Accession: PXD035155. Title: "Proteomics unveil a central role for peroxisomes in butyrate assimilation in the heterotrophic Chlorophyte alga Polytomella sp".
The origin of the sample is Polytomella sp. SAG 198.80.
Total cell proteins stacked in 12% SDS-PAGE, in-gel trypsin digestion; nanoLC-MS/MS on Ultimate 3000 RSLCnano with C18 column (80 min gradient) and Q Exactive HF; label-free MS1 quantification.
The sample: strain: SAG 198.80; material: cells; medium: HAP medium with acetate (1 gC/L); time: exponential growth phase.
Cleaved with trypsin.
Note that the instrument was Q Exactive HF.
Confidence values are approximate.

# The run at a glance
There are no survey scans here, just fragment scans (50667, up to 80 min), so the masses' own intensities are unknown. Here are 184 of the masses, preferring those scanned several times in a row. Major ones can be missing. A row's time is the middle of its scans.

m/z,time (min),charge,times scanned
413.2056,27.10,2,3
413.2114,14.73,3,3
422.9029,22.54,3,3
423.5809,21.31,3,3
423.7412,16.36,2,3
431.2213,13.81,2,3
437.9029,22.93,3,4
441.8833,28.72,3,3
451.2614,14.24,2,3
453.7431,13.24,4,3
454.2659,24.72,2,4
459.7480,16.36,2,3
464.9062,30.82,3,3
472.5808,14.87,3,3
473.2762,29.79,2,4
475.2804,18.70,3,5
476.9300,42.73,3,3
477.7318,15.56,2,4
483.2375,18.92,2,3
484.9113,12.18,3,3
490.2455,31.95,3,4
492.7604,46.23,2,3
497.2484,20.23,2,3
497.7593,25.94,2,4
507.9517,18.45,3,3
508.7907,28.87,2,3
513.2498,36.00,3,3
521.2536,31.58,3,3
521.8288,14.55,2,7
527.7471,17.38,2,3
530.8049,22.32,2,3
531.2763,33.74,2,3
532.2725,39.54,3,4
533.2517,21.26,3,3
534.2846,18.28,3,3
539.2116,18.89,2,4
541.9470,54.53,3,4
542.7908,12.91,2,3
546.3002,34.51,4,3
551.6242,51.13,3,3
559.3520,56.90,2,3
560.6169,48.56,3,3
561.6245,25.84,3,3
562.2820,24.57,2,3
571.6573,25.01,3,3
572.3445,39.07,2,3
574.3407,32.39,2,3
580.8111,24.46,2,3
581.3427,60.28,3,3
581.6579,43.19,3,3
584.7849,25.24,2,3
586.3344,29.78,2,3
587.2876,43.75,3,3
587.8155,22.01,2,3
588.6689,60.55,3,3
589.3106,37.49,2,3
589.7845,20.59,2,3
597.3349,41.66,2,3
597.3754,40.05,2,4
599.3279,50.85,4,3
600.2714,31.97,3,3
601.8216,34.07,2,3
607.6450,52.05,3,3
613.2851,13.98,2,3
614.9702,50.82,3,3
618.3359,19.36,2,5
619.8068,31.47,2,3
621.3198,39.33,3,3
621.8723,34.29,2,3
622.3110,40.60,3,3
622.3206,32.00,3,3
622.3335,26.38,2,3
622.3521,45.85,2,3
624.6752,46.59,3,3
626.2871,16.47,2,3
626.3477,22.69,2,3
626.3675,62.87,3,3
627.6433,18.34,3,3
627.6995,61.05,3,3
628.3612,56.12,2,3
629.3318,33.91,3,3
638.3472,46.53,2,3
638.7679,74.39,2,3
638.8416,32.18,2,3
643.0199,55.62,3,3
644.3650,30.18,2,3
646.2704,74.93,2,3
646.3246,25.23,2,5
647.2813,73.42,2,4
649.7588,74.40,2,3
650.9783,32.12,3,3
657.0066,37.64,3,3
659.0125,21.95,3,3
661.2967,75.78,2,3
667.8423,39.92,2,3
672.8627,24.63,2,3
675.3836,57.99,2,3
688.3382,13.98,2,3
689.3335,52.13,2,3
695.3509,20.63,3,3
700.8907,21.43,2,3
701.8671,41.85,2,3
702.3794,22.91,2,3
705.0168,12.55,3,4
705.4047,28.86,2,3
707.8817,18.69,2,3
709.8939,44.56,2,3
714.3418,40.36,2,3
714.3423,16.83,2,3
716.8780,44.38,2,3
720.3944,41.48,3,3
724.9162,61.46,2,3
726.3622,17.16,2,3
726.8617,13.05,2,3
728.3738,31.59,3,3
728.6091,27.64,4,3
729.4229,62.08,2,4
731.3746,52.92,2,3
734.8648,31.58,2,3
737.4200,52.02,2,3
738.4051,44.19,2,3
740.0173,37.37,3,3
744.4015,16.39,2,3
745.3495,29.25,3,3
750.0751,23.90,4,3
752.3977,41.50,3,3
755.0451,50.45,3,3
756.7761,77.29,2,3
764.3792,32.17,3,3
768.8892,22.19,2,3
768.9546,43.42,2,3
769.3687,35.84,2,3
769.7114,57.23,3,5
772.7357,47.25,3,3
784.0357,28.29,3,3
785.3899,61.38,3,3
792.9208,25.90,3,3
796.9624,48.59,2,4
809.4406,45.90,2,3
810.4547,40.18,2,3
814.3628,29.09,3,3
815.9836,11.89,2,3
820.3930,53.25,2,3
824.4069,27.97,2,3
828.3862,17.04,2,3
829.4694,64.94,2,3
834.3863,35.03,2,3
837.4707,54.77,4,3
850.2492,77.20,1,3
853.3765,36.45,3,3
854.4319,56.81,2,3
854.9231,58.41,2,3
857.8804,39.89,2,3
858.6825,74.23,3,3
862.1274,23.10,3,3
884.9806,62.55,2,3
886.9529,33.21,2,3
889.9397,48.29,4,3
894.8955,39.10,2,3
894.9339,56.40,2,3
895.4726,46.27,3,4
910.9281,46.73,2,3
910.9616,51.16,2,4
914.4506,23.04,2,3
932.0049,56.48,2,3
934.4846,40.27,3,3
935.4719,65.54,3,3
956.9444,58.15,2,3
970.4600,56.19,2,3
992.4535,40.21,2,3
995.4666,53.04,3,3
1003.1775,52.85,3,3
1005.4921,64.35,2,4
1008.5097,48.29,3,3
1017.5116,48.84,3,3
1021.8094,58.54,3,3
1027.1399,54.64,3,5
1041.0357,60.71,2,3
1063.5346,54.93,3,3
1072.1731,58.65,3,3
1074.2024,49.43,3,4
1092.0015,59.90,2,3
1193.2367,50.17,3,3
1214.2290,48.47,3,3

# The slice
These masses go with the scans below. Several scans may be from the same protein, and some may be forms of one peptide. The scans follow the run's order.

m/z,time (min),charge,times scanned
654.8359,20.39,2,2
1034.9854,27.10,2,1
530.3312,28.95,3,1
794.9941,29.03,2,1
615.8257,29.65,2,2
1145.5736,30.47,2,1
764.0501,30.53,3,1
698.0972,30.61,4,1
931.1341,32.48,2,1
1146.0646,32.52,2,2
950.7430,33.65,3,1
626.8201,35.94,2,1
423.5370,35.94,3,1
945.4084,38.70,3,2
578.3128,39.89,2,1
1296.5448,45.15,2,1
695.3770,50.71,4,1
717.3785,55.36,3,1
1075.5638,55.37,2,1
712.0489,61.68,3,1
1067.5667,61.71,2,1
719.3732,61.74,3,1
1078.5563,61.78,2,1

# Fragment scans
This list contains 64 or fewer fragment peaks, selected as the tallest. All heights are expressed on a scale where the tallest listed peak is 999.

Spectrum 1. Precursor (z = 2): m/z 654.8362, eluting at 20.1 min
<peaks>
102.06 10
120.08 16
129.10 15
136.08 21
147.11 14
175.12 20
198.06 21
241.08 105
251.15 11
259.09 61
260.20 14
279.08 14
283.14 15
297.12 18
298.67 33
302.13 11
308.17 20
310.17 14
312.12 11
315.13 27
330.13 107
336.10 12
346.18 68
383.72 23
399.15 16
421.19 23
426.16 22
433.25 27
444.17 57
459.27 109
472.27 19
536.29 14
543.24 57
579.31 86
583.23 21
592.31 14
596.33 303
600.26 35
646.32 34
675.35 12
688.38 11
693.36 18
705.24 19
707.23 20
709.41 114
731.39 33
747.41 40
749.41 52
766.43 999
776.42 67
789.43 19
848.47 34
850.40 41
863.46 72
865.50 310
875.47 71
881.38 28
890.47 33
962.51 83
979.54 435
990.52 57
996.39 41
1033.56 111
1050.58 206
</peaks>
Interpreted peaks: 175.12 y_1 +R, 346.18 y_3 +GN, 459.27 y_4 +L, 596.33 y_5 +H, 709.41 y_6 +I, 766.43 y_7 +G, 383.72 y_7(2+), 865.50 y_8 +V, 433.25 y_8(2+), 979.54 y_9 +N, 1050.58 y_10 +A, 259.09 b_2 +(+42.01)-SE, 330.13 b_3 +A, 444.17 b_4 +N, 543.24 b_5 +V, 600.26 b_6 +G, 850.40 b_8 +IH, 749.41 y_7-NH3, 848.47 y_8-NH3, 962.51 y_9-NH3, 241.08 b_2-H2O, 312.12 b_3-H2O, 426.16 b_4-H2O, 583.23 b_6-NH3, 102.06 a_1, 302.13 a_3, 646.32 precursor-NH3(2+), 251.15 int. IH, 297.12 int. EAN-H2O, 308.17 int. GIH, 315.13 int. EAN
Hits:
#1 (+42.01)-SEANVGIHLGNR (confidence 99%)

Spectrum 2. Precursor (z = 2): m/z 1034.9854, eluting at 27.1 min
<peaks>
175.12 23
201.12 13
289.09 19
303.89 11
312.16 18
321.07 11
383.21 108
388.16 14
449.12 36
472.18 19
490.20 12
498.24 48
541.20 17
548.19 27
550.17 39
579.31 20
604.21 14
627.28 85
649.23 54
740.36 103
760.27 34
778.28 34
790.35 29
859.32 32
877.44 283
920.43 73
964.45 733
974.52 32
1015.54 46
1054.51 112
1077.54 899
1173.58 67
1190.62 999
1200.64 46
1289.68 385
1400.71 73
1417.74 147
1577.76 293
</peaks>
Interpreted peaks: 175.12 y_1 +R, 383.21 y_3 +AH, 498.24 y_4 +D, 627.28 y_5 +E, 740.36 y_6 +I, 964.45 y_8 +SH, 1077.54 y_9 +I, 1190.62 y_10 +I, 1289.68 y_11 +V, 1417.74 y_12 +Q, 1577.76 y_13 +C(+57.02), 490.20 b_4, 778.28 b_6 +C(+57.02)Q, 1173.58 y_10-NH3, 1400.71 y_12-NH3, 472.18 b_4-H2O, 760.27 b_6-H2O, 859.32 b_7-H2O, 201.12 a_2, 289.09 int. C(+57.02)Q, 321.07 int. C(+57.02)C(+57.02), 388.16 int. C(+57.02)QV, 449.12 int. C(+57.02)C(+57.02)Q, 548.19 int. C(+57.02)C(+57.02)QV, 550.17 int. TC(+57.02)C(+57.02)Q
Hits:
#1 EVTC(+57.02)C(+57.02)QVIISHIEDAHR via the M+2 peak (confidence 99%)

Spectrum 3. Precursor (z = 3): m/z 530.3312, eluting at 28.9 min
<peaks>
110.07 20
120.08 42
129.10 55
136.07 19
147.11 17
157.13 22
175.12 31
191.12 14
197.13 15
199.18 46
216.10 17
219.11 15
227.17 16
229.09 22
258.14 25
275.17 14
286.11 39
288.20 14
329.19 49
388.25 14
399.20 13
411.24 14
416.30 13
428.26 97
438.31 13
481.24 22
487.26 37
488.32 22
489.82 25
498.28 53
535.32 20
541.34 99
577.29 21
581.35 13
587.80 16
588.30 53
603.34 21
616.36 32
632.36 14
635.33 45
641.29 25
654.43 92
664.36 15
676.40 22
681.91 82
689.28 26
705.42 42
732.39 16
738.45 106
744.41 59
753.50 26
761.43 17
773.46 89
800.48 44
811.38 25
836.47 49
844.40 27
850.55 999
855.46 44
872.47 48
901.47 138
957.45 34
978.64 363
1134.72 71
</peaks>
Interpreted peaks: 175.12 y_1 +R, 329.19 y_3 +GP, 428.26 y_4 +V, 541.34 y_5 +L, 654.43 y_6 +L, 753.50 y_7 +V, 850.55 y_8 +P, 978.64 y_9 +K, 489.82 y_9(2+), 1134.72 y_11 +GV, 681.91 y_13(2+) +NN, 738.45 y_14(2+) +L, 227.17 b_2 +IL, 411.24 y_4-NH3, 199.18 a_2, 197.13 int. PV, 229.09 int. NN, 286.11 int. NNG, 399.20 int. LNNG, 438.31 int. KPVL
Hits:
#1 ILNNGVKPVLLVGPR (confidence 99%)

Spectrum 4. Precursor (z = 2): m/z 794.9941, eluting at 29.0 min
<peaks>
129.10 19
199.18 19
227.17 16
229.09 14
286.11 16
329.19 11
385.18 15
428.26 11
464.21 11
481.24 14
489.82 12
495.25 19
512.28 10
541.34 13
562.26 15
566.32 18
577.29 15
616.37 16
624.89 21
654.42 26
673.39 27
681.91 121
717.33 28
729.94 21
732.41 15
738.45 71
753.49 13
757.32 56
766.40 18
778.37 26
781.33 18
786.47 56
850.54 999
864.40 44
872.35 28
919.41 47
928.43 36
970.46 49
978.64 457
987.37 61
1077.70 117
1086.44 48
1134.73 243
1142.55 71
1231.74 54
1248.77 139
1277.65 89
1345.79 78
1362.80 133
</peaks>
Same neutral mass as scan 3, in a different charge state and at about the same time. Recurring here: scan 3's y_6, y_7, y_8, y_9, y_9(2+), y_11, y_13(2+) and y_14(2+).
Interpreted peaks: 329.19 y_3 +GPR, 428.26 y_4 +V, 541.34 y_5 +L, 654.42 y_6 +L, 753.49 y_7 +V, 850.54 y_8 +P, 978.64 y_9 +K, 489.82 y_9(2+), 1077.70 y_10 +V, 1134.73 y_11 +G, 1248.77 y_12 +N, 624.89 y_12(2+), 1362.80 y_13 +N, 681.91 y_13(2+), 738.45 y_14(2+) +L, 227.17 b_2 +IL, 512.28 b_5 +NNG, 1231.74 y_12-NH3, 616.37 y_12-NH3(2+), 1345.79 y_13-NH3, 673.39 y_13-NH3(2+), 729.94 y_14-NH3(2+), 495.25 b_5-NH3, 199.18 a_2, 786.47 precursor-NH3(2+), 229.09 int. NN, 286.11 int. NNG, 385.18 int. NNGV
Hits:
#1 ILNNGVKPVLLVGPR (confidence 99%)

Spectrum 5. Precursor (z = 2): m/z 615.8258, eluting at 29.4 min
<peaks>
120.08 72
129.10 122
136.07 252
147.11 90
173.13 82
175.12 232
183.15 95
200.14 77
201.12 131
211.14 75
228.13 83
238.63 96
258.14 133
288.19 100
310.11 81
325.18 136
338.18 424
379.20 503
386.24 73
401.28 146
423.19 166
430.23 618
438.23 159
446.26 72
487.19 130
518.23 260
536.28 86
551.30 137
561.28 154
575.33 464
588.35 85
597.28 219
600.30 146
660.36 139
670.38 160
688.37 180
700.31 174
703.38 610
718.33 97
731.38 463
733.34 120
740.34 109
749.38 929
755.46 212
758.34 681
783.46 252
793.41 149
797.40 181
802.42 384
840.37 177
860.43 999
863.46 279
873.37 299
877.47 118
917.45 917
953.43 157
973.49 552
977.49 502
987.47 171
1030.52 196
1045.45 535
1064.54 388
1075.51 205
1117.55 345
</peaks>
Interpreted peaks: 147.11 y_1 +K, 446.26 y_4 +DIA, 561.28 y_5 +D, 660.36 y_6 +V, 731.38 y_7 +A, 802.42 y_8 +A, 917.45 y_9 +D, 1030.52 y_10 +L, 1117.55 y_11 +S, 201.12 b_2 +LS, 670.38 b_7, 129.10 y_1-H2O, 200.14 y_2-H2O, 173.13 a_2
Hits:
#1 LSLDAAVDDIAK (confidence 99%)

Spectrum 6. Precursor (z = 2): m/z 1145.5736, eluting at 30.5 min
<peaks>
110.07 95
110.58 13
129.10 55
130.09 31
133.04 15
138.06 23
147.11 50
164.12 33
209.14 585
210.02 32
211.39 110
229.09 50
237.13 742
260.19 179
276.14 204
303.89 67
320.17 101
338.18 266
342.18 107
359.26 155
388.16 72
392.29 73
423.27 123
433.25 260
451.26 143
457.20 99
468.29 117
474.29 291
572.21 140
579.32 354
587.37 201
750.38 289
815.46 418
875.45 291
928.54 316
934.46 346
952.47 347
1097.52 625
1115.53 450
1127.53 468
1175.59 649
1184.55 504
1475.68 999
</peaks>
Interpreted peaks: 147.11 y_1 +K, 260.19 y_2 +L, 359.26 y_3 +V, 474.29 y_4 +D, 587.37 y_5 +I, 815.46 y_7 +NN, 928.54 y_8 +I, 1175.59 y_10 +SC(+57.02), 237.13 b_2 +HV, 338.18 b_3 +T, 451.26 b_4 +I, 579.32 b_5 +Q, 750.38 b_7 +NG, 952.47 b_9 +TT, 1115.53 b_10 +Y, 1475.68 b_13 +SC(+57.02)I, 129.10 y_1-H2O, 130.09 y_1-NH3, 320.17 b_3-H2O, 433.25 b_4-H2O, 1097.52 b_10-H2O, 209.14 a_2, 423.27 a_4, 229.09 int. NN, 342.18 int. INN, 388.16 int. C(+57.02)IN, 457.20 int. NNID, 110.07 imm H, 133.04 imm C(cam)
Hits:
#1 HVTIQNGTTYSC(+57.02)INNIDVLK (confidence 99%)

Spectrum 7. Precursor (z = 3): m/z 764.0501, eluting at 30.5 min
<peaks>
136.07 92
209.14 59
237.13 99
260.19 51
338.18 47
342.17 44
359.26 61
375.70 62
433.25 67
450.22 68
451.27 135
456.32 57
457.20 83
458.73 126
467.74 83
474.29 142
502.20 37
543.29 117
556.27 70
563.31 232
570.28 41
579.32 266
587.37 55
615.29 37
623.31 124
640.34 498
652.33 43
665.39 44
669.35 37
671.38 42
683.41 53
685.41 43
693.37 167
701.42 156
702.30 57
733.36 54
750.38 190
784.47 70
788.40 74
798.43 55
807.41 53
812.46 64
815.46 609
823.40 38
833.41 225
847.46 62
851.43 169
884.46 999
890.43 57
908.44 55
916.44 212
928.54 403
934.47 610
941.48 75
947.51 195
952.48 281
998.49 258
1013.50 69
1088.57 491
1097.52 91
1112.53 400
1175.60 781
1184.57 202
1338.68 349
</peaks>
The same neutral mass as scan 6, at another charge and at about the same time. Recurring here: scan 6's b_9, y_2, y_3, y_4, y_5, y_7, y_8 and y_10.
Interpreted peaks: 260.19 y_2 +LK, 359.26 y_3 +V, 474.29 y_4 +D, 587.37 y_5 +I, 701.42 y_6 +N, 815.46 y_7 +N, 928.54 y_8 +I, 1088.57 y_9 +C(+57.02), 1175.60 y_10 +S, 1338.68 y_11 +Y, 237.13 b_2 +HV, 338.18 b_3 +T, 451.27 b_4 +I, 579.32 b_5 +Q, 693.37 b_6 +N, 750.38 b_7 +G, 375.70 b_7(2+), 851.43 b_8 +T, 952.48 b_9 +T, 683.41 y_6-H2O, 798.43 y_7-NH3, 433.25 b_4-H2O, 733.36 b_7-NH3, 833.41 b_8-H2O, 934.47 b_9-H2O, 467.74 b_9-H2O(2+), 1097.52 b_10-H2O, 1184.57 b_11-H2O, 209.14 a_2, 457.20 int. NNID, 502.20 int. C(+57.02)INN, 136.07 imm Y
Hits:
#1 HVTIQNGTTYSC(+57.02)INNIDVLK (confidence 99%)

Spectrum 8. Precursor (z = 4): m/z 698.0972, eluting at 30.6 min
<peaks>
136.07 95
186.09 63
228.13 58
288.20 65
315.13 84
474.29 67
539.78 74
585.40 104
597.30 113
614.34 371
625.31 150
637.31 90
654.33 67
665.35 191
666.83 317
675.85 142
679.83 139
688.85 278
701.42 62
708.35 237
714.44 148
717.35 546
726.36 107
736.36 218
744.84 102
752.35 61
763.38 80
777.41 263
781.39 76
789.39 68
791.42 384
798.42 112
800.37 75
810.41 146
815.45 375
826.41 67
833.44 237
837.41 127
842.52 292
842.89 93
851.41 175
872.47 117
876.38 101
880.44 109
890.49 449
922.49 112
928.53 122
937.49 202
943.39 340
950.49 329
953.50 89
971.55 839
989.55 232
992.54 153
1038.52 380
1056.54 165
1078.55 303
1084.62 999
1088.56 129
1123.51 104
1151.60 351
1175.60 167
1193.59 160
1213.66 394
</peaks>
Relative to scan 6, the neutral mass is about 499.23 Da heavier. Recurring here: that scan's y_4, y_7, y_8 and y_10. Shifted by that mass: that scan's b_2 to 736.36 (b_6 here), b_3 to 837.41 (b_7 here), b_4 to 950.49 (b_8 here), b_5 to 1078.55 (b_9 here).
Interpreted peaks: 474.29 y_4, 701.42 y_6 +NI, 815.45 y_7 +N, 928.53 y_8 +I, 1088.56 y_9 +C(+57.02), 1175.60 y_10 +S, 637.31 b_5, 736.36 b_6 +V, 837.41 b_7 +T, 950.49 b_8 +I, 1078.55 b_9 +Q, 539.78 b_9(2+), 625.31 b_11(2+) +NG, 675.85 b_12(2+) +T, 726.36 b_13(2+) +T, 851.41 b_15(2+) +YS, 798.42 y_7-NH3, 666.83 b_12-H2O(2+), 717.35 b_13-H2O(2+), 842.89 b_15-NH3(2+), 136.07 imm Y
Hits:
#1 IDDRHVTIQNGTTYSC(+57.02)INNIDVLK (confidence 99%)

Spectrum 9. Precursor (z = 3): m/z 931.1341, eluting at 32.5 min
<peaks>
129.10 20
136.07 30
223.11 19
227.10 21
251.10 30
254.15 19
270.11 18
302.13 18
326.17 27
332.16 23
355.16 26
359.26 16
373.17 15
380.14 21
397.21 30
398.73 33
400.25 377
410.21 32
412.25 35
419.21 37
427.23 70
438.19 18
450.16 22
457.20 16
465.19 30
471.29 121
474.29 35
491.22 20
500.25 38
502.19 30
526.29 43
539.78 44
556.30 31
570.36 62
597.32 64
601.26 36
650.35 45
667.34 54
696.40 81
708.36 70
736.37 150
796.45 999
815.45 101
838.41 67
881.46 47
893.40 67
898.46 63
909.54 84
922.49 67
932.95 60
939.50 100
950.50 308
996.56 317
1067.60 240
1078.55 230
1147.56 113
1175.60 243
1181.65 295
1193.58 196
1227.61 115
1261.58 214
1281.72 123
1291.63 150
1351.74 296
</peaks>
Interpreted peaks: 359.26 y_3 +VLK, 474.29 y_4 +D, 815.45 y_7 +NNI, 1175.60 y_10 +SC(+57.02)I, 500.25 b_4, 736.37 b_6 +HV, 419.21 b_7(2+) +T, 950.50 b_8 +I, 1078.55 b_9 +Q, 539.78 b_9(2+), 1193.58 b_10 +N(+0.98), 129.10 y_1-H2O, 410.21 b_7-H2O(2+), 457.20 int. NNID, 136.07 imm Y
Hits:
#1 IDDRHVTIQN(+0.98)GTTYSC(+57.02)INNIDVLK via the M+1 peak (confidence 75%)
#2 IDDRHVTIQNGTTYSC(+57.02)INNIDVLK via the M+2 peak (confidence 15%)
Either deamidation, or the instrument picked a heavier isotope.

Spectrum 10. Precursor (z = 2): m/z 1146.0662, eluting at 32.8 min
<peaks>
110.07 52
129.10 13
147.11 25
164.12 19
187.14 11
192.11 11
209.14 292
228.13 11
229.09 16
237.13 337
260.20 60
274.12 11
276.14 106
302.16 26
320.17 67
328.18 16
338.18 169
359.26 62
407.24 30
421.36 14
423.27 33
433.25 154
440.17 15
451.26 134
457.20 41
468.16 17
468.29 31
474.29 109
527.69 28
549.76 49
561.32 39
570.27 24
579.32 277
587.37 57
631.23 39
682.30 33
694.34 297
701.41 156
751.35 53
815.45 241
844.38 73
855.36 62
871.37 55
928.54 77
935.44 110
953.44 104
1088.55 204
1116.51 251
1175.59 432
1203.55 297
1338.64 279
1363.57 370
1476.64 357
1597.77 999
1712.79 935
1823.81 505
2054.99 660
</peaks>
Relative to scan 6, the neutral mass is about 0.99 Da heavier. Shared peaks include that scan's y_1, y_2, y_3, y_4, y_5, y_7, y_8 and y_10. Shifted by that mass: that scan's b_7 to 751.35, b_9 to 953.44, b_10 to 1116.51, b_13 to 1476.64.
Interpreted peaks: 147.11 y_1 +K, 260.20 y_2 +L, 359.26 y_3 +V, 474.29 y_4 +D, 587.37 y_5 +I, 701.41 y_6 +N, 815.45 y_7 +N, 928.54 y_8 +I, 1088.55 y_9 +C(+57.02), 1175.59 y_10 +S, 1338.64 y_11 +Y, 1597.77 y_14 +GTT, 1712.79 y_15 +N(+0.98), 2054.99 y_18 +TIQ, 237.13 b_2 +HV, 338.18 b_3 +T, 451.26 b_4 +I, 579.32 b_5 +Q, 694.34 b_6 +N(+0.98), 751.35 b_7 +G, 953.44 b_9 +TT, 1116.51 b_10 +Y, 1203.55 b_11 +S, 1363.57 b_12 +C(+57.02), 682.30 b_12(2+), 1476.64 b_13 +I, 129.10 y_1-H2O, 1823.81 y_16-NH3, 320.17 b_3-H2O, 433.25 b_4-H2O, 561.32 b_5-H2O, 935.44 b_9-H2O, 549.76 b_10-H2O(2+), 844.38 b_15-NH3(2+), 209.14 a_2, 423.27 a_4, 228.13 int. IN, 229.09 int. NN, 274.12 int. C(+57.02)I, 328.18 int. IDV, 457.20 int. NNID, 110.07 imm H
Hits:
#1 HVTIQN(+0.98)GTTYSC(+57.02)INNIDVLK (confidence 99%)

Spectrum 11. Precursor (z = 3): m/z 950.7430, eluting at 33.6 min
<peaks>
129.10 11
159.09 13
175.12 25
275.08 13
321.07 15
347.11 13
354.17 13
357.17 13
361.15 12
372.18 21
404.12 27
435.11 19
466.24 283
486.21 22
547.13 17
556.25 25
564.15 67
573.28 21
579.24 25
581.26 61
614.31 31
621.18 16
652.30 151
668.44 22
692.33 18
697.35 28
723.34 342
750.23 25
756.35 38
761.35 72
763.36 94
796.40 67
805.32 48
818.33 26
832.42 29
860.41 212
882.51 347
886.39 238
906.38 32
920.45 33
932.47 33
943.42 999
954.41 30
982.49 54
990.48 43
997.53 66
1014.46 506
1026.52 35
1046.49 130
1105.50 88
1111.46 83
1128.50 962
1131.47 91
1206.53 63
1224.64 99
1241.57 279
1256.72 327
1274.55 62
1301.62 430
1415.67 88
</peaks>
Interpreted peaks: 175.12 y_1 +R, 466.24 y_4 +GYA, 581.26 y_5 +D, 652.30 y_6 +A, 723.34 y_7 +A, 886.39 y_8 +Y, 943.42 y_9 +G, 1014.46 y_10 +A, 1128.50 y_11 +N, 1241.57 y_12 +L, 372.18 b_3 +NKE, 614.31 b_5 +LE, 761.35 b_6 +M(+15.99), 860.41 b_7 +V, 1046.49 b_8 +W, 1206.53 b_9 +C(+57.02), 805.32 b_12(2+) +C(+57.02)NE, 1111.46 y_11-NH3, 354.17 b_3-H2O, 982.49 b_8-CH4SO, 832.42 a_7, 275.08 int. C(+57.02)N, 321.07 int. C(+57.02)C(+57.02), 347.11 int. WC(+57.02), 357.17 int. NEL, 404.12 int. C(+57.02)NE, 435.11 int. C(+57.02)C(+57.02)N, 564.15 int. C(+57.02)C(+57.02)NE, 621.18 int. WC(+57.02)C(+57.02)N, 159.09 imm W
Hits:
#1 NKELEM(+15.99)VWC(+57.02)C(+57.02)NELNAGYAADGYAR (confidence 99%)

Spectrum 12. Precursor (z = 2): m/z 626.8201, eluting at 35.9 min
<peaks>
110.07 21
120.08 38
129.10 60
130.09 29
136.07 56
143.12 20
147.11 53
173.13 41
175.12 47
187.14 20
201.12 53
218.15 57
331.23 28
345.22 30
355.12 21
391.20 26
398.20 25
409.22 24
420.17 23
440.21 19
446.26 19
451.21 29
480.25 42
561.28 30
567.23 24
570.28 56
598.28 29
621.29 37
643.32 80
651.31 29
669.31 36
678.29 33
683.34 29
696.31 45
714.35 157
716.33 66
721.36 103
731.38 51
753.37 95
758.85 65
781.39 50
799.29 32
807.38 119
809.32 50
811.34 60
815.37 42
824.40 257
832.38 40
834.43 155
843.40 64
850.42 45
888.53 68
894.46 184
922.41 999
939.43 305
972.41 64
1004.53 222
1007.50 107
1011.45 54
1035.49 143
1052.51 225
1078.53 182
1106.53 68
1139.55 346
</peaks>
Relative to scan 5, the neutral mass is about 21.99 Da heavier. Shared peaks include scan 5's b_2, y_1, y_4, y_5 and y_7. Shifted by that mass: that scan's y_9 to 939.43, y_10 to 1052.51, y_11 to 1139.55.
Interpreted peaks: 147.11 y_1 +K, 218.15 y_2 +A, 331.23 y_3 +I, 446.26 y_4 +D, 561.28 y_5 +D, 731.38 y_7 +AV, 939.43 y_9 +D(+21.98)A, 1052.51 y_10 +L, 1139.55 y_11 +S, 570.28 y_11(2+), 201.12 b_2 +LS, 451.21 b_4 +LD(+21.98), 807.38 b_8, 922.41 b_9 +D, 1035.49 b_10 +I, 1106.53 b_11 +A, 129.10 y_1-H2O, 130.09 y_1-NH3, 643.32 y_6-NH3, 173.13 a_2, 1007.50 a_10, 1078.53 a_11
Hits:
#1 LSLDAAVDDIAK and a sodium ion in place of a proton (+21.982 Da), position not fixed by the fragments (confidence 90%)

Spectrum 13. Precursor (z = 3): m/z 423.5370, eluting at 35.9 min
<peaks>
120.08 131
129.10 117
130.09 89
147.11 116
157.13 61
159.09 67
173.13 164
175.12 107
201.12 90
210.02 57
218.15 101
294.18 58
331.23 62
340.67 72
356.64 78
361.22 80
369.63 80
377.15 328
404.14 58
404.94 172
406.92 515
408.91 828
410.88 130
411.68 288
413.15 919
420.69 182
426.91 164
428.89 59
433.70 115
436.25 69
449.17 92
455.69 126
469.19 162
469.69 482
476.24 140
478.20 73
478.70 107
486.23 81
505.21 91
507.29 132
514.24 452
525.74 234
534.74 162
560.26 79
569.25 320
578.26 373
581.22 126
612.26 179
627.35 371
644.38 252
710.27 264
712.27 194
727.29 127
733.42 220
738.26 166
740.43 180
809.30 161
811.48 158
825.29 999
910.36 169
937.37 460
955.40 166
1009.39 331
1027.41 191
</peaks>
Compared with scan 5, the neutral mass is about 37.95 Da heavier. Shared peaks include scan 5's b_2 and y_1. Moved by the same mass: that scan's y_9 to 955.40.
Interpreted peaks: 147.11 y_1 +K, 218.15 y_2 +A, 331.23 y_3 +I, 420.69 y_8(2+), 955.40 y_9 +D, 478.20 y_9(2+), 534.74 y_10(2+) +L, 578.26 y_11(2+) +S, 201.12 b_2 +LS, 129.10 y_1-H2O, 130.09 y_1-NH3, 581.22 y_5-H2O, 411.68 y_8-H2O(2+), 469.19 y_9-H2O(2+), 469.69 y_9-NH3(2+), 525.74 y_10-H2O(2+), 569.25 y_11-H2O(2+), 173.13 a_2
Hits:
#1 LSLDAAVDDIAK with a calcium ion in place of two protons (+37.947 Da); the site is not settled (confidence 90%)

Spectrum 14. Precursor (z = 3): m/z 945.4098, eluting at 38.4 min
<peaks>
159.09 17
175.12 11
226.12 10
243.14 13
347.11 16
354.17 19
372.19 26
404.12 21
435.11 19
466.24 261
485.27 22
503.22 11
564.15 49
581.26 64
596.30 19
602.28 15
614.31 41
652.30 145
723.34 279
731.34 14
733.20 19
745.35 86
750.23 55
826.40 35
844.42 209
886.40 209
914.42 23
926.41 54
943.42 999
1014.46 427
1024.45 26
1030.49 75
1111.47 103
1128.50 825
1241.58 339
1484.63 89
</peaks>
Compared with scan 11, the neutral mass is about 16.00 Da lighter. The peaks in common include scan 11's y_5, y_6, y_7, y_8, y_9, y_10, y_11 and y_12. Moved by the same mass: that scan's b_6 to 745.35, b_7 to 844.42, b_8 to 1030.49.
Interpreted peaks: 175.12 y_1 +R, 466.24 y_4 +GYA, 581.26 y_5 +D, 652.30 y_6 +A, 723.34 y_7 +A, 886.40 y_8 +Y, 943.42 y_9 +G, 1014.46 y_10 +A, 1128.50 y_11 +N, 1241.58 y_12 +L, 243.14 b_2 +NK, 372.19 b_3 +E, 485.27 b_4 +L, 614.31 b_5 +E, 745.35 b_6 +M, 844.42 b_7 +V, 1030.49 b_8 +W, 1111.47 y_11-NH3, 226.12 b_2-NH3, 354.17 b_3-H2O, 596.30 b_5-H2O, 826.40 b_7-H2O, 347.11 int. WC(+57.02), 404.12 int. C(+57.02)NE, 435.11 int. C(+57.02)C(+57.02)N, 564.15 int. C(+57.02)C(+57.02)NE, 159.09 imm W
Hits:
#1 NKELEMVWC(+57.02)C(+57.02)NELNAGYAADGYAR (confidence 99%)

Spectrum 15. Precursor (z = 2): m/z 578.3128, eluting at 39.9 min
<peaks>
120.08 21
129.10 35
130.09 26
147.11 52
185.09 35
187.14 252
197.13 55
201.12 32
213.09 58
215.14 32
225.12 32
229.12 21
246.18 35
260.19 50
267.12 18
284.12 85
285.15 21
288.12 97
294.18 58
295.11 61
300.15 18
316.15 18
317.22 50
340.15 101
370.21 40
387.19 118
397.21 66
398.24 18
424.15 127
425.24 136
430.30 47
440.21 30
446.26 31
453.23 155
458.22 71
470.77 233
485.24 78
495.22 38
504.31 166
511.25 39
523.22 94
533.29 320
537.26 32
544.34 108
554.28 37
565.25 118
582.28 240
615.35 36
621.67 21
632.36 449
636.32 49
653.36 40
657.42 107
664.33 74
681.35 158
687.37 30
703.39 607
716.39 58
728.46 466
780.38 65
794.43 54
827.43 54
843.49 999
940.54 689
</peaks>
Interpreted peaks: 147.11 y_1 +K, 246.18 y_2 +V, 317.22 y_3 +A, 446.26 y_4 +E, 533.29 y_5 +S, 632.36 y_6 +V, 703.39 y_7 +A, 225.12 b_2 +(-17.03)-QI, 340.15 b_3 +D, 453.23 b_4 +L, 129.10 y_1-H2O, 130.09 y_1-NH3, 197.13 a_2, 425.24 a_4, 288.12 int. SEA, 300.15 int. DLA, 316.15 int. VSE, 387.19 int. AVSE
Hits:
#1 (-17.03)-QIDLAVSEAVK (confidence 99%)
Further peaks fit a co-eluting peptide: TLPDALNAVLK [z=2] - 215.14 b_2, 260.19 y_2, 430.30 y_4, 544.34 y_5, 657.42 y_6, 728.46 y_7, 843.49 y_8, 940.54 y_9

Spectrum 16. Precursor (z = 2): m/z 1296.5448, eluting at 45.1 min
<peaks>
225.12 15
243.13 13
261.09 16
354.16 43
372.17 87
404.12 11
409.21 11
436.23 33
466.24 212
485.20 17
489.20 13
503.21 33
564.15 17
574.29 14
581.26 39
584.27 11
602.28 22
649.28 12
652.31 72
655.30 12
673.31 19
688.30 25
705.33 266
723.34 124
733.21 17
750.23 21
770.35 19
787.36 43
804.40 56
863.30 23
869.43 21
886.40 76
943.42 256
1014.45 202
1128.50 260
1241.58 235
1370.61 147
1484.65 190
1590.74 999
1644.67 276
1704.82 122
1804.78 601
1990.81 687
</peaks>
Compared with scan 14, this peptide measures about 242.13 Da lighter. The peaks in common include that scan's y_5, y_6, y_7, y_8, y_9, y_10, y_11 and y_12. Shifted by that mass: scan 14's b_4 to 243.13 (b_2 here), b_5 to 372.17 (b_3 here), b_6 to 503.21 (b_4 here), b_7 to 602.28 (b_5 here).
Interpreted peaks: 466.24 y_4, 581.26 y_5 +D, 652.31 y_6 +A, 723.34 y_7 +A, 886.40 y_8 +Y, 943.42 y_9 +G, 1014.45 y_10 +A, 1128.50 y_11 +N, 1241.58 y_12 +L, 1370.61 y_13 +E, 1484.65 y_14 +N, 1644.67 y_15 +C(+57.02), 1990.81 y_17 +WC(+57.02), 243.13 b_2 +EL, 372.17 b_3 +E, 503.21 b_4 +M, 602.28 b_5 +V, 705.33 y_7-H2O, 225.12 b_2-H2O, 354.16 b_3-H2O, 485.20 b_4-H2O, 584.27 b_5-H2O, 770.35 b_6-H2O, 574.29 a_5, 261.09 int. EM, 404.12 int. C(+57.02)NE, 564.15 int. C(+57.02)C(+57.02)NE
Hits:
#1 ELEMVWC(+57.02)C(+57.02)NELNAGYAADGYAR (confidence 99%)

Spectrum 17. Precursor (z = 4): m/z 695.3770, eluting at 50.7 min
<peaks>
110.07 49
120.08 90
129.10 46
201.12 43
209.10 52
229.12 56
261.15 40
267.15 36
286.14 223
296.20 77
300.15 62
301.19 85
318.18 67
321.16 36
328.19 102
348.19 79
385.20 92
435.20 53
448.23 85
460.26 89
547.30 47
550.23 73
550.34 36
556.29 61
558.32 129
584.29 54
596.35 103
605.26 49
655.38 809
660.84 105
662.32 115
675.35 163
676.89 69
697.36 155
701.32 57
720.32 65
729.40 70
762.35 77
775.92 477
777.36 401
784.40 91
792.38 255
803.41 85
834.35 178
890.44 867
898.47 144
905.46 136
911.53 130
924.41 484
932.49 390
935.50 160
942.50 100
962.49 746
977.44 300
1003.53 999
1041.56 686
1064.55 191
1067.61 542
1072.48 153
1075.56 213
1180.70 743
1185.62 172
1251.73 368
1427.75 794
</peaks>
Interpreted peaks: 261.15 y_2 +NK, 348.19 y_3 +S, 558.32 y_5 +PL, 655.38 y_6 +P, 328.19 y_6(2+), 784.40 y_7 +E, 1041.56 y_19(2+), 300.15 b_3 +IAD, 697.36 b_6 +LFH, 775.92 b_14(2+), 129.10 y_1-H2O, 932.49 b_17-H2O(2+), 110.07 imm H, 120.08 imm F
Hits:
#1 IADLFHPSFVRPAVPFSIEPPLSNK (confidence 90%)

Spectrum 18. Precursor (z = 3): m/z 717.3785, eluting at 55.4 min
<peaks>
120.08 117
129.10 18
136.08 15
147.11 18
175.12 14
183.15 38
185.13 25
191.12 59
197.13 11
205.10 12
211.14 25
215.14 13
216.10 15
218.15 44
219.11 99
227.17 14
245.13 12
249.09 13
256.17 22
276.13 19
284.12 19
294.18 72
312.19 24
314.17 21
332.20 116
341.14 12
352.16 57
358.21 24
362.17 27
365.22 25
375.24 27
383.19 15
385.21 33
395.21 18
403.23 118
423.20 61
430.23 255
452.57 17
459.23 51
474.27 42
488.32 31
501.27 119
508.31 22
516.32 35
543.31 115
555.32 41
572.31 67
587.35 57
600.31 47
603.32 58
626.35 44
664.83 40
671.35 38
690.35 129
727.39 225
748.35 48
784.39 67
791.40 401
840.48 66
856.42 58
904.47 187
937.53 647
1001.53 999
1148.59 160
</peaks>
Interpreted peaks: 147.11 y_1 +K, 218.15 y_2 +A, 430.23 y_4 +PD, 543.31 y_5 +L, 690.35 y_6 +M(+15.99), 791.40 y_7 +T, 904.47 y_8 +I, 1001.53 y_9 +P, 501.27 y_9(2+), 1148.59 y_10 +F, 219.11 b_2 +AF, 332.20 b_3 +L, 403.23 b_4 +A, 516.32 b_5 +L, 587.35 b_6 +A, 129.10 y_1-H2O, 626.35 y_6-CH4SO, 727.39 y_7-CH4SO, 840.48 y_8-CH4SO, 937.53 y_9-CH4SO, 191.12 a_2, 375.24 a_4, 183.15 int. PI-CO, 185.13 int. LA, 197.13 int. IT-H2O, 211.14 int. PI, 215.14 int. IT, 216.10 int. SQ, 245.13 int. FP, 249.09 int. TM(+15.99), 256.17 int. ALA, 276.13 int. QF, 284.12 int. PDA, 294.18 int. PIT-H2O, 312.19 int. PIT, 314.17 int. LAE, 358.21 int. FPI, 362.17 int. ITM(+15.99), 385.21 int. ALAE, 459.23 int. PITM(+15.99), 572.31 int. PITM(+15.99)L, 120.08 imm F
Hits:
#1 AFLALAEASQFPITM(+15.99)LPDAK (confidence 99%)

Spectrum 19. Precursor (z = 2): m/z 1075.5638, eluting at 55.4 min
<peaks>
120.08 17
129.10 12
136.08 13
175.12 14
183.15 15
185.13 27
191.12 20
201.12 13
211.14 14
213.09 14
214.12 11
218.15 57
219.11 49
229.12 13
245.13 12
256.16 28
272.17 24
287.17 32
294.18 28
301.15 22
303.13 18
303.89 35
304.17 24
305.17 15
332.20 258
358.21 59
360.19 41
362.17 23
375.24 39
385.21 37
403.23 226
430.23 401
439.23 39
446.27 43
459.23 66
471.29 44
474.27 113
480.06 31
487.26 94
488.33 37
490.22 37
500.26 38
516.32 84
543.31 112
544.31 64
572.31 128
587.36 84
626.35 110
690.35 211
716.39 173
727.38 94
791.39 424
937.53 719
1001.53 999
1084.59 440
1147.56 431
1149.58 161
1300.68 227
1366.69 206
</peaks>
Same neutral mass as scan 18, in a different charge state and at about the same time. Recurring here: scan 18's b_5, b_6, y_2, y_4, y_5, y_6, y_7 and y_9.
Interpreted peaks: 218.15 y_2 +AK, 430.23 y_4 +PD, 543.31 y_5 +L, 690.35 y_6 +M(+15.99), 791.39 y_7 +T, 1001.53 y_9 +PI, 219.11 b_2 +AF, 332.20 b_3 +L, 403.23 b_4 +A, 516.32 b_5 +L, 587.36 b_6 +A, 716.39 b_7 +E, 1149.58 b_11, 129.10 y_1-H2O, 201.12 y_2-NH3, 626.35 y_6-CH4SO, 191.12 a_2, 375.24 a_4, 488.33 a_5, 183.15 int. PI-CO, 185.13 int. LA, 211.14 int. PI, 213.09 int. PD, 245.13 int. FP, 256.16 int. ALA, 358.21 int. FPI, 362.17 int. ITM(+15.99), 385.21 int. ALAE, 459.23 int. PITM(+15.99), 572.31 int. PITM(+15.99)L, 120.08 imm F
Hits:
#1 AFLALAEASQFPITM(+15.99)LPDAK (confidence 99%)

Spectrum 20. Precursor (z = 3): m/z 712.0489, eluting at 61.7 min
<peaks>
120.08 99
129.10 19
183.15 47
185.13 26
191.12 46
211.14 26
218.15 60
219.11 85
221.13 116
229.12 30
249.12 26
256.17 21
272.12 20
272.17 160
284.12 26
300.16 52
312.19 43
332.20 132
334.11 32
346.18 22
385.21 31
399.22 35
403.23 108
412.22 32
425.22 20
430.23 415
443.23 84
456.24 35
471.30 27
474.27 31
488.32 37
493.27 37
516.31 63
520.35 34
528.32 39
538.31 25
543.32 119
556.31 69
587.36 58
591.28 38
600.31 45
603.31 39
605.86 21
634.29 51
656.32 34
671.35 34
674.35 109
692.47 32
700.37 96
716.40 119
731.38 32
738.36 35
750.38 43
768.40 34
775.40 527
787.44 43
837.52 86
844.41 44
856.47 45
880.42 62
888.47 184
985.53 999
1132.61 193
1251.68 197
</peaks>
Against scan 19, the neutral mass is about 15.99 Da lighter. Shared peaks include that scan's b_3, b_4, b_5, b_6, b_7, y_2, y_4 and y_5. Moved by the same mass: scan 19's y_6 to 674.35, y_7 to 775.40, y_9 to 985.53.
Interpreted peaks: 218.15 y_2 +AK, 430.23 y_4 +PD, 543.32 y_5 +L, 674.35 y_6 +M, 775.40 y_7 +T, 888.47 y_8 +I, 985.53 y_9 +P, 493.27 y_9(2+), 1132.61 y_10 +F, 219.11 b_2 +AF, 332.20 b_3 +L, 403.23 b_4 +A, 516.31 b_5 +L, 587.36 b_6 +A, 716.40 b_7 +E, 787.44 b_8 +A, 129.10 y_1-H2O, 412.22 y_4-H2O, 191.12 a_2, 488.32 a_5, 183.15 int. PI-CO, 185.13 int. LA, 211.14 int. PI, 256.17 int. ALA, 272.12 int. AEA, 284.12 int. PDA, 312.19 int. PIT, 346.18 int. ITM, 385.21 int. ALAE, 443.23 int. PITM, 556.31 int. PITML, 120.08 imm F
Hits:
#1 AFLALAEASQFPITMLPDAK (confidence 99%)
Further peaks fit a co-eluting peptide: DLAVIAINSADTAAAFGFDPR [z=3] - 229.12 b_2, 272.17 y_2, 300.16 b_3, 399.22 b_4, 591.28 y_5, 738.36 y_6, 880.42 y_8

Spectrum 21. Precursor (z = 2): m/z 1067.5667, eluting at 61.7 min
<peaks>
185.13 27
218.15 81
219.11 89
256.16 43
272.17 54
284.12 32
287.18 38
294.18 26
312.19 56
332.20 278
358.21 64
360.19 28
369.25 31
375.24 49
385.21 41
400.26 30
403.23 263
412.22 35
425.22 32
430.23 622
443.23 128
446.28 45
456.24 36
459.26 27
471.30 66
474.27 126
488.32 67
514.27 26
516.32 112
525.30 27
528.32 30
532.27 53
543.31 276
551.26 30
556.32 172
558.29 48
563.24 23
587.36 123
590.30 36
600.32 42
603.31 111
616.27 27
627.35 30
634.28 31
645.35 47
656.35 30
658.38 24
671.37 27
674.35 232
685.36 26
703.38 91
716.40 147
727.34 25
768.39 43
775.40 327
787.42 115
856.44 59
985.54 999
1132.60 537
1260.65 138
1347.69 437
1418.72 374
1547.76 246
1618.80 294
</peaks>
The same neutral mass as scan 20, in a different charge state and at about the same time. Shared peaks include scan 20's b_7, y_2, y_4, y_5, y_6, y_7, y_9 and y_10.
Interpreted peaks: 218.15 y_2 +AK, 430.23 y_4 +PD, 543.31 y_5 +L, 674.35 y_6 +M, 775.40 y_7 +T, 985.54 y_9 +PI, 1132.60 y_10 +F, 1347.69 y_12 +SQ, 1418.72 y_13 +A, 219.11 b_2 +AF, 332.20 b_3 +L, 403.23 b_4 +A, 516.32 b_5 +L, 587.36 b_6 +A, 716.40 b_7 +E, 412.22 y_4-H2O, 525.30 y_5-H2O, 656.35 y_6-H2O, 375.24 a_4, 488.32 a_5, 185.13 int. LA, 256.16 int. ALA, 284.12 int. PDA, 294.18 int. PIT-H2O, 312.19 int. PIT, 358.21 int. FPI, 369.25 int. LALA, 385.21 int. ALAE, 443.23 int. PITM, 459.26 int. FPIT, 556.32 int. PITML
Hits:
#1 AFLALAEASQFPITMLPDAK (confidence 99%)

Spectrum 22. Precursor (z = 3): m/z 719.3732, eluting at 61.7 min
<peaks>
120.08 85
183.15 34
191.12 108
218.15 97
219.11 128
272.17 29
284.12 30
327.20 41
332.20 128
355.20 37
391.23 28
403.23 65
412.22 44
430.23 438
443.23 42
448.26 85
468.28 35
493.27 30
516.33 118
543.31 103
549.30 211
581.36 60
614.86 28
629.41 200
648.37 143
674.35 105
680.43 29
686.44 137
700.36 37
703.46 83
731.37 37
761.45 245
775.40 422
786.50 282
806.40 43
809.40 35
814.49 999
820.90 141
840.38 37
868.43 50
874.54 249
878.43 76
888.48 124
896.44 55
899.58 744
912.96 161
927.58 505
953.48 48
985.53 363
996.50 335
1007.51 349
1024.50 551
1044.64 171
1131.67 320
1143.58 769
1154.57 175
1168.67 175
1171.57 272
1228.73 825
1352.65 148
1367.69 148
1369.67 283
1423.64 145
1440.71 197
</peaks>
Interpreted peaks: nothing assigned
Hits: no reliable match

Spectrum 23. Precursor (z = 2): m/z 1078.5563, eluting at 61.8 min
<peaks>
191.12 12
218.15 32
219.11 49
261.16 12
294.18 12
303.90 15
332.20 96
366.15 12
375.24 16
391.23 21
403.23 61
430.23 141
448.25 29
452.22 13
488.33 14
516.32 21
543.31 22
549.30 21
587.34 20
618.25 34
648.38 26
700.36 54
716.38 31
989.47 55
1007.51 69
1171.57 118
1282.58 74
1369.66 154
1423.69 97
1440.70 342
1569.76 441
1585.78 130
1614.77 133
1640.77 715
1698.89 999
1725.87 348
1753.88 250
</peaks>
Against scan 20, this peptide measures about 21.97 Da heavier. Recurring here: scan 20's b_2, b_3, b_4, b_5 and y_2. Moved by the same mass: that scan's y_9 to 1007.51.
Interpreted peaks: 218.15 y_2 +AK, 452.22 y_4 +PD(+21.98), 1007.51 y_9, 1369.66 y_12 +SQF, 1440.70 y_13 +A, 1569.76 y_14 +E, 1640.77 y_15 +A, 1753.88 y_16 +L, 219.11 b_2 +AF, 332.20 b_3 +L, 403.23 b_4 +A, 516.32 b_5 +L, 1423.69 y_13-NH3, 191.12 a_2, 261.16 int. FL
Hits:
#1 AFLALAEASQFPITMLPDAK and a sodium ion in place of a proton (+21.982 Da), position not fixed by the fragments (confidence 90%)

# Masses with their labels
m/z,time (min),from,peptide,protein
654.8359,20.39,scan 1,(+42.01)-SEANVGIHLGNR,pyruvate decarboxylase (A0A7S0VED7)
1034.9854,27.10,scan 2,EVTC(+57.02)C(+57.02)QVIISHIEDAHR via the M+2 peak,pyruvate decarboxylase (A0A7S0VED7)
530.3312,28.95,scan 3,ILNNGVKPVLLVGPR,pyruvate decarboxylase (A0A7S0VED7)
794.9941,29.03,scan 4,ILNNGVKPVLLVGPR,pyruvate decarboxylase (A0A7S0VED7)
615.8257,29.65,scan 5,LSLDAAVDDIAK,pyruvate decarboxylase (A0A7S0VED7)
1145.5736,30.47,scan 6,HVTIQNGTTYSC(+57.02)INNIDVLK,pyruvate decarboxylase (A0A7S0VED7)
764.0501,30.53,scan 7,HVTIQNGTTYSC(+57.02)INNIDVLK,pyruvate decarboxylase (A0A7S0VED7)
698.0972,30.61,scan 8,IDDRHVTIQNGTTYSC(+57.02)INNIDVLK,pyruvate decarboxylase (A0A7S0VED7)
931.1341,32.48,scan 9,IDDRHVTIQN(+0.98)GTTYSC(+57.02)INNIDVLK via the M+1 peak (uncertain),pyruvate decarboxylase (A0A7S0VED7)
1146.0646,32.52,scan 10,HVTIQN(+0.98)GTTYSC(+57.02)INNIDVLK,pyruvate decarboxylase (A0A7S0VED7)
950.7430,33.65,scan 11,NKELEM(+15.99)VWC(+57.02)C(+57.02)NELNAGYAADGYAR,pyruvate decarboxylase (A0A7S0VED7)
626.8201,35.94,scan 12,LSLDAAVDDIAK + a sodium ion in place of a proton (+21.982 Da) (site open),pyruvate decarboxylase (A0A7S0VED7)
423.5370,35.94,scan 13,LSLDAAVDDIAK with a calcium ion in place of two protons (+37.947 Da); the site is not settled,pyruvate decarboxylase (A0A7S0VED7)
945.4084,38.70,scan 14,NKELEMVWC(+57.02)C(+57.02)NELNAGYAADGYAR,pyruvate decarboxylase (A0A7S0VED7)
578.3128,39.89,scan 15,(-17.03)-QIDLAVSEAVK,pyruvate decarboxylase (A0A7S0VED7)
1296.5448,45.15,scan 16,ELEMVWC(+57.02)C(+57.02)NELNAGYAADGYAR,pyruvate decarboxylase (A0A7S0VED7)
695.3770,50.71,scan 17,IADLFHPSFVRPAVPFSIEPPLSNK,pyruvate decarboxylase (A0A7S0VED7)
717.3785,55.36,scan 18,AFLALAEASQFPITM(+15.99)LPDAK,pyruvate decarboxylase (A0A7S0VED7)
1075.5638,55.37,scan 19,AFLALAEASQFPITM(+15.99)LPDAK,pyruvate decarboxylase (A0A7S0VED7)
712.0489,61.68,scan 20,AFLALAEASQFPITMLPDAK,pyruvate decarboxylase (A0A7S0VED7)
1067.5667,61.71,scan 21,AFLALAEASQFPITMLPDAK,pyruvate decarboxylase (A0A7S0VED7)
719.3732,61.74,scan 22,not assigned,-
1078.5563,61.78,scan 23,"AFLALAEASQFPITMLPDAK, carrying a sodium ion in place of a proton (+21.982 Da) at an undetermined site",pyruvate decarboxylase (A0A7S0VED7)

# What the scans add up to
- Scans 1, 2, 3, 4, 5, 6, 7, 8, 9, 10, 11, 12, 13, 14, 15, 16, 17, 18, 19, 20, 21 and 23: 11 peptides of pyruvate decarboxylase (PPAR00522_LOCUS19080, A0A7S0VED7, Polytomella parva). These scans cover residues 2-13, 40-63, 132-159, 172-223, 232-251 and 311-334 of its 570 residues.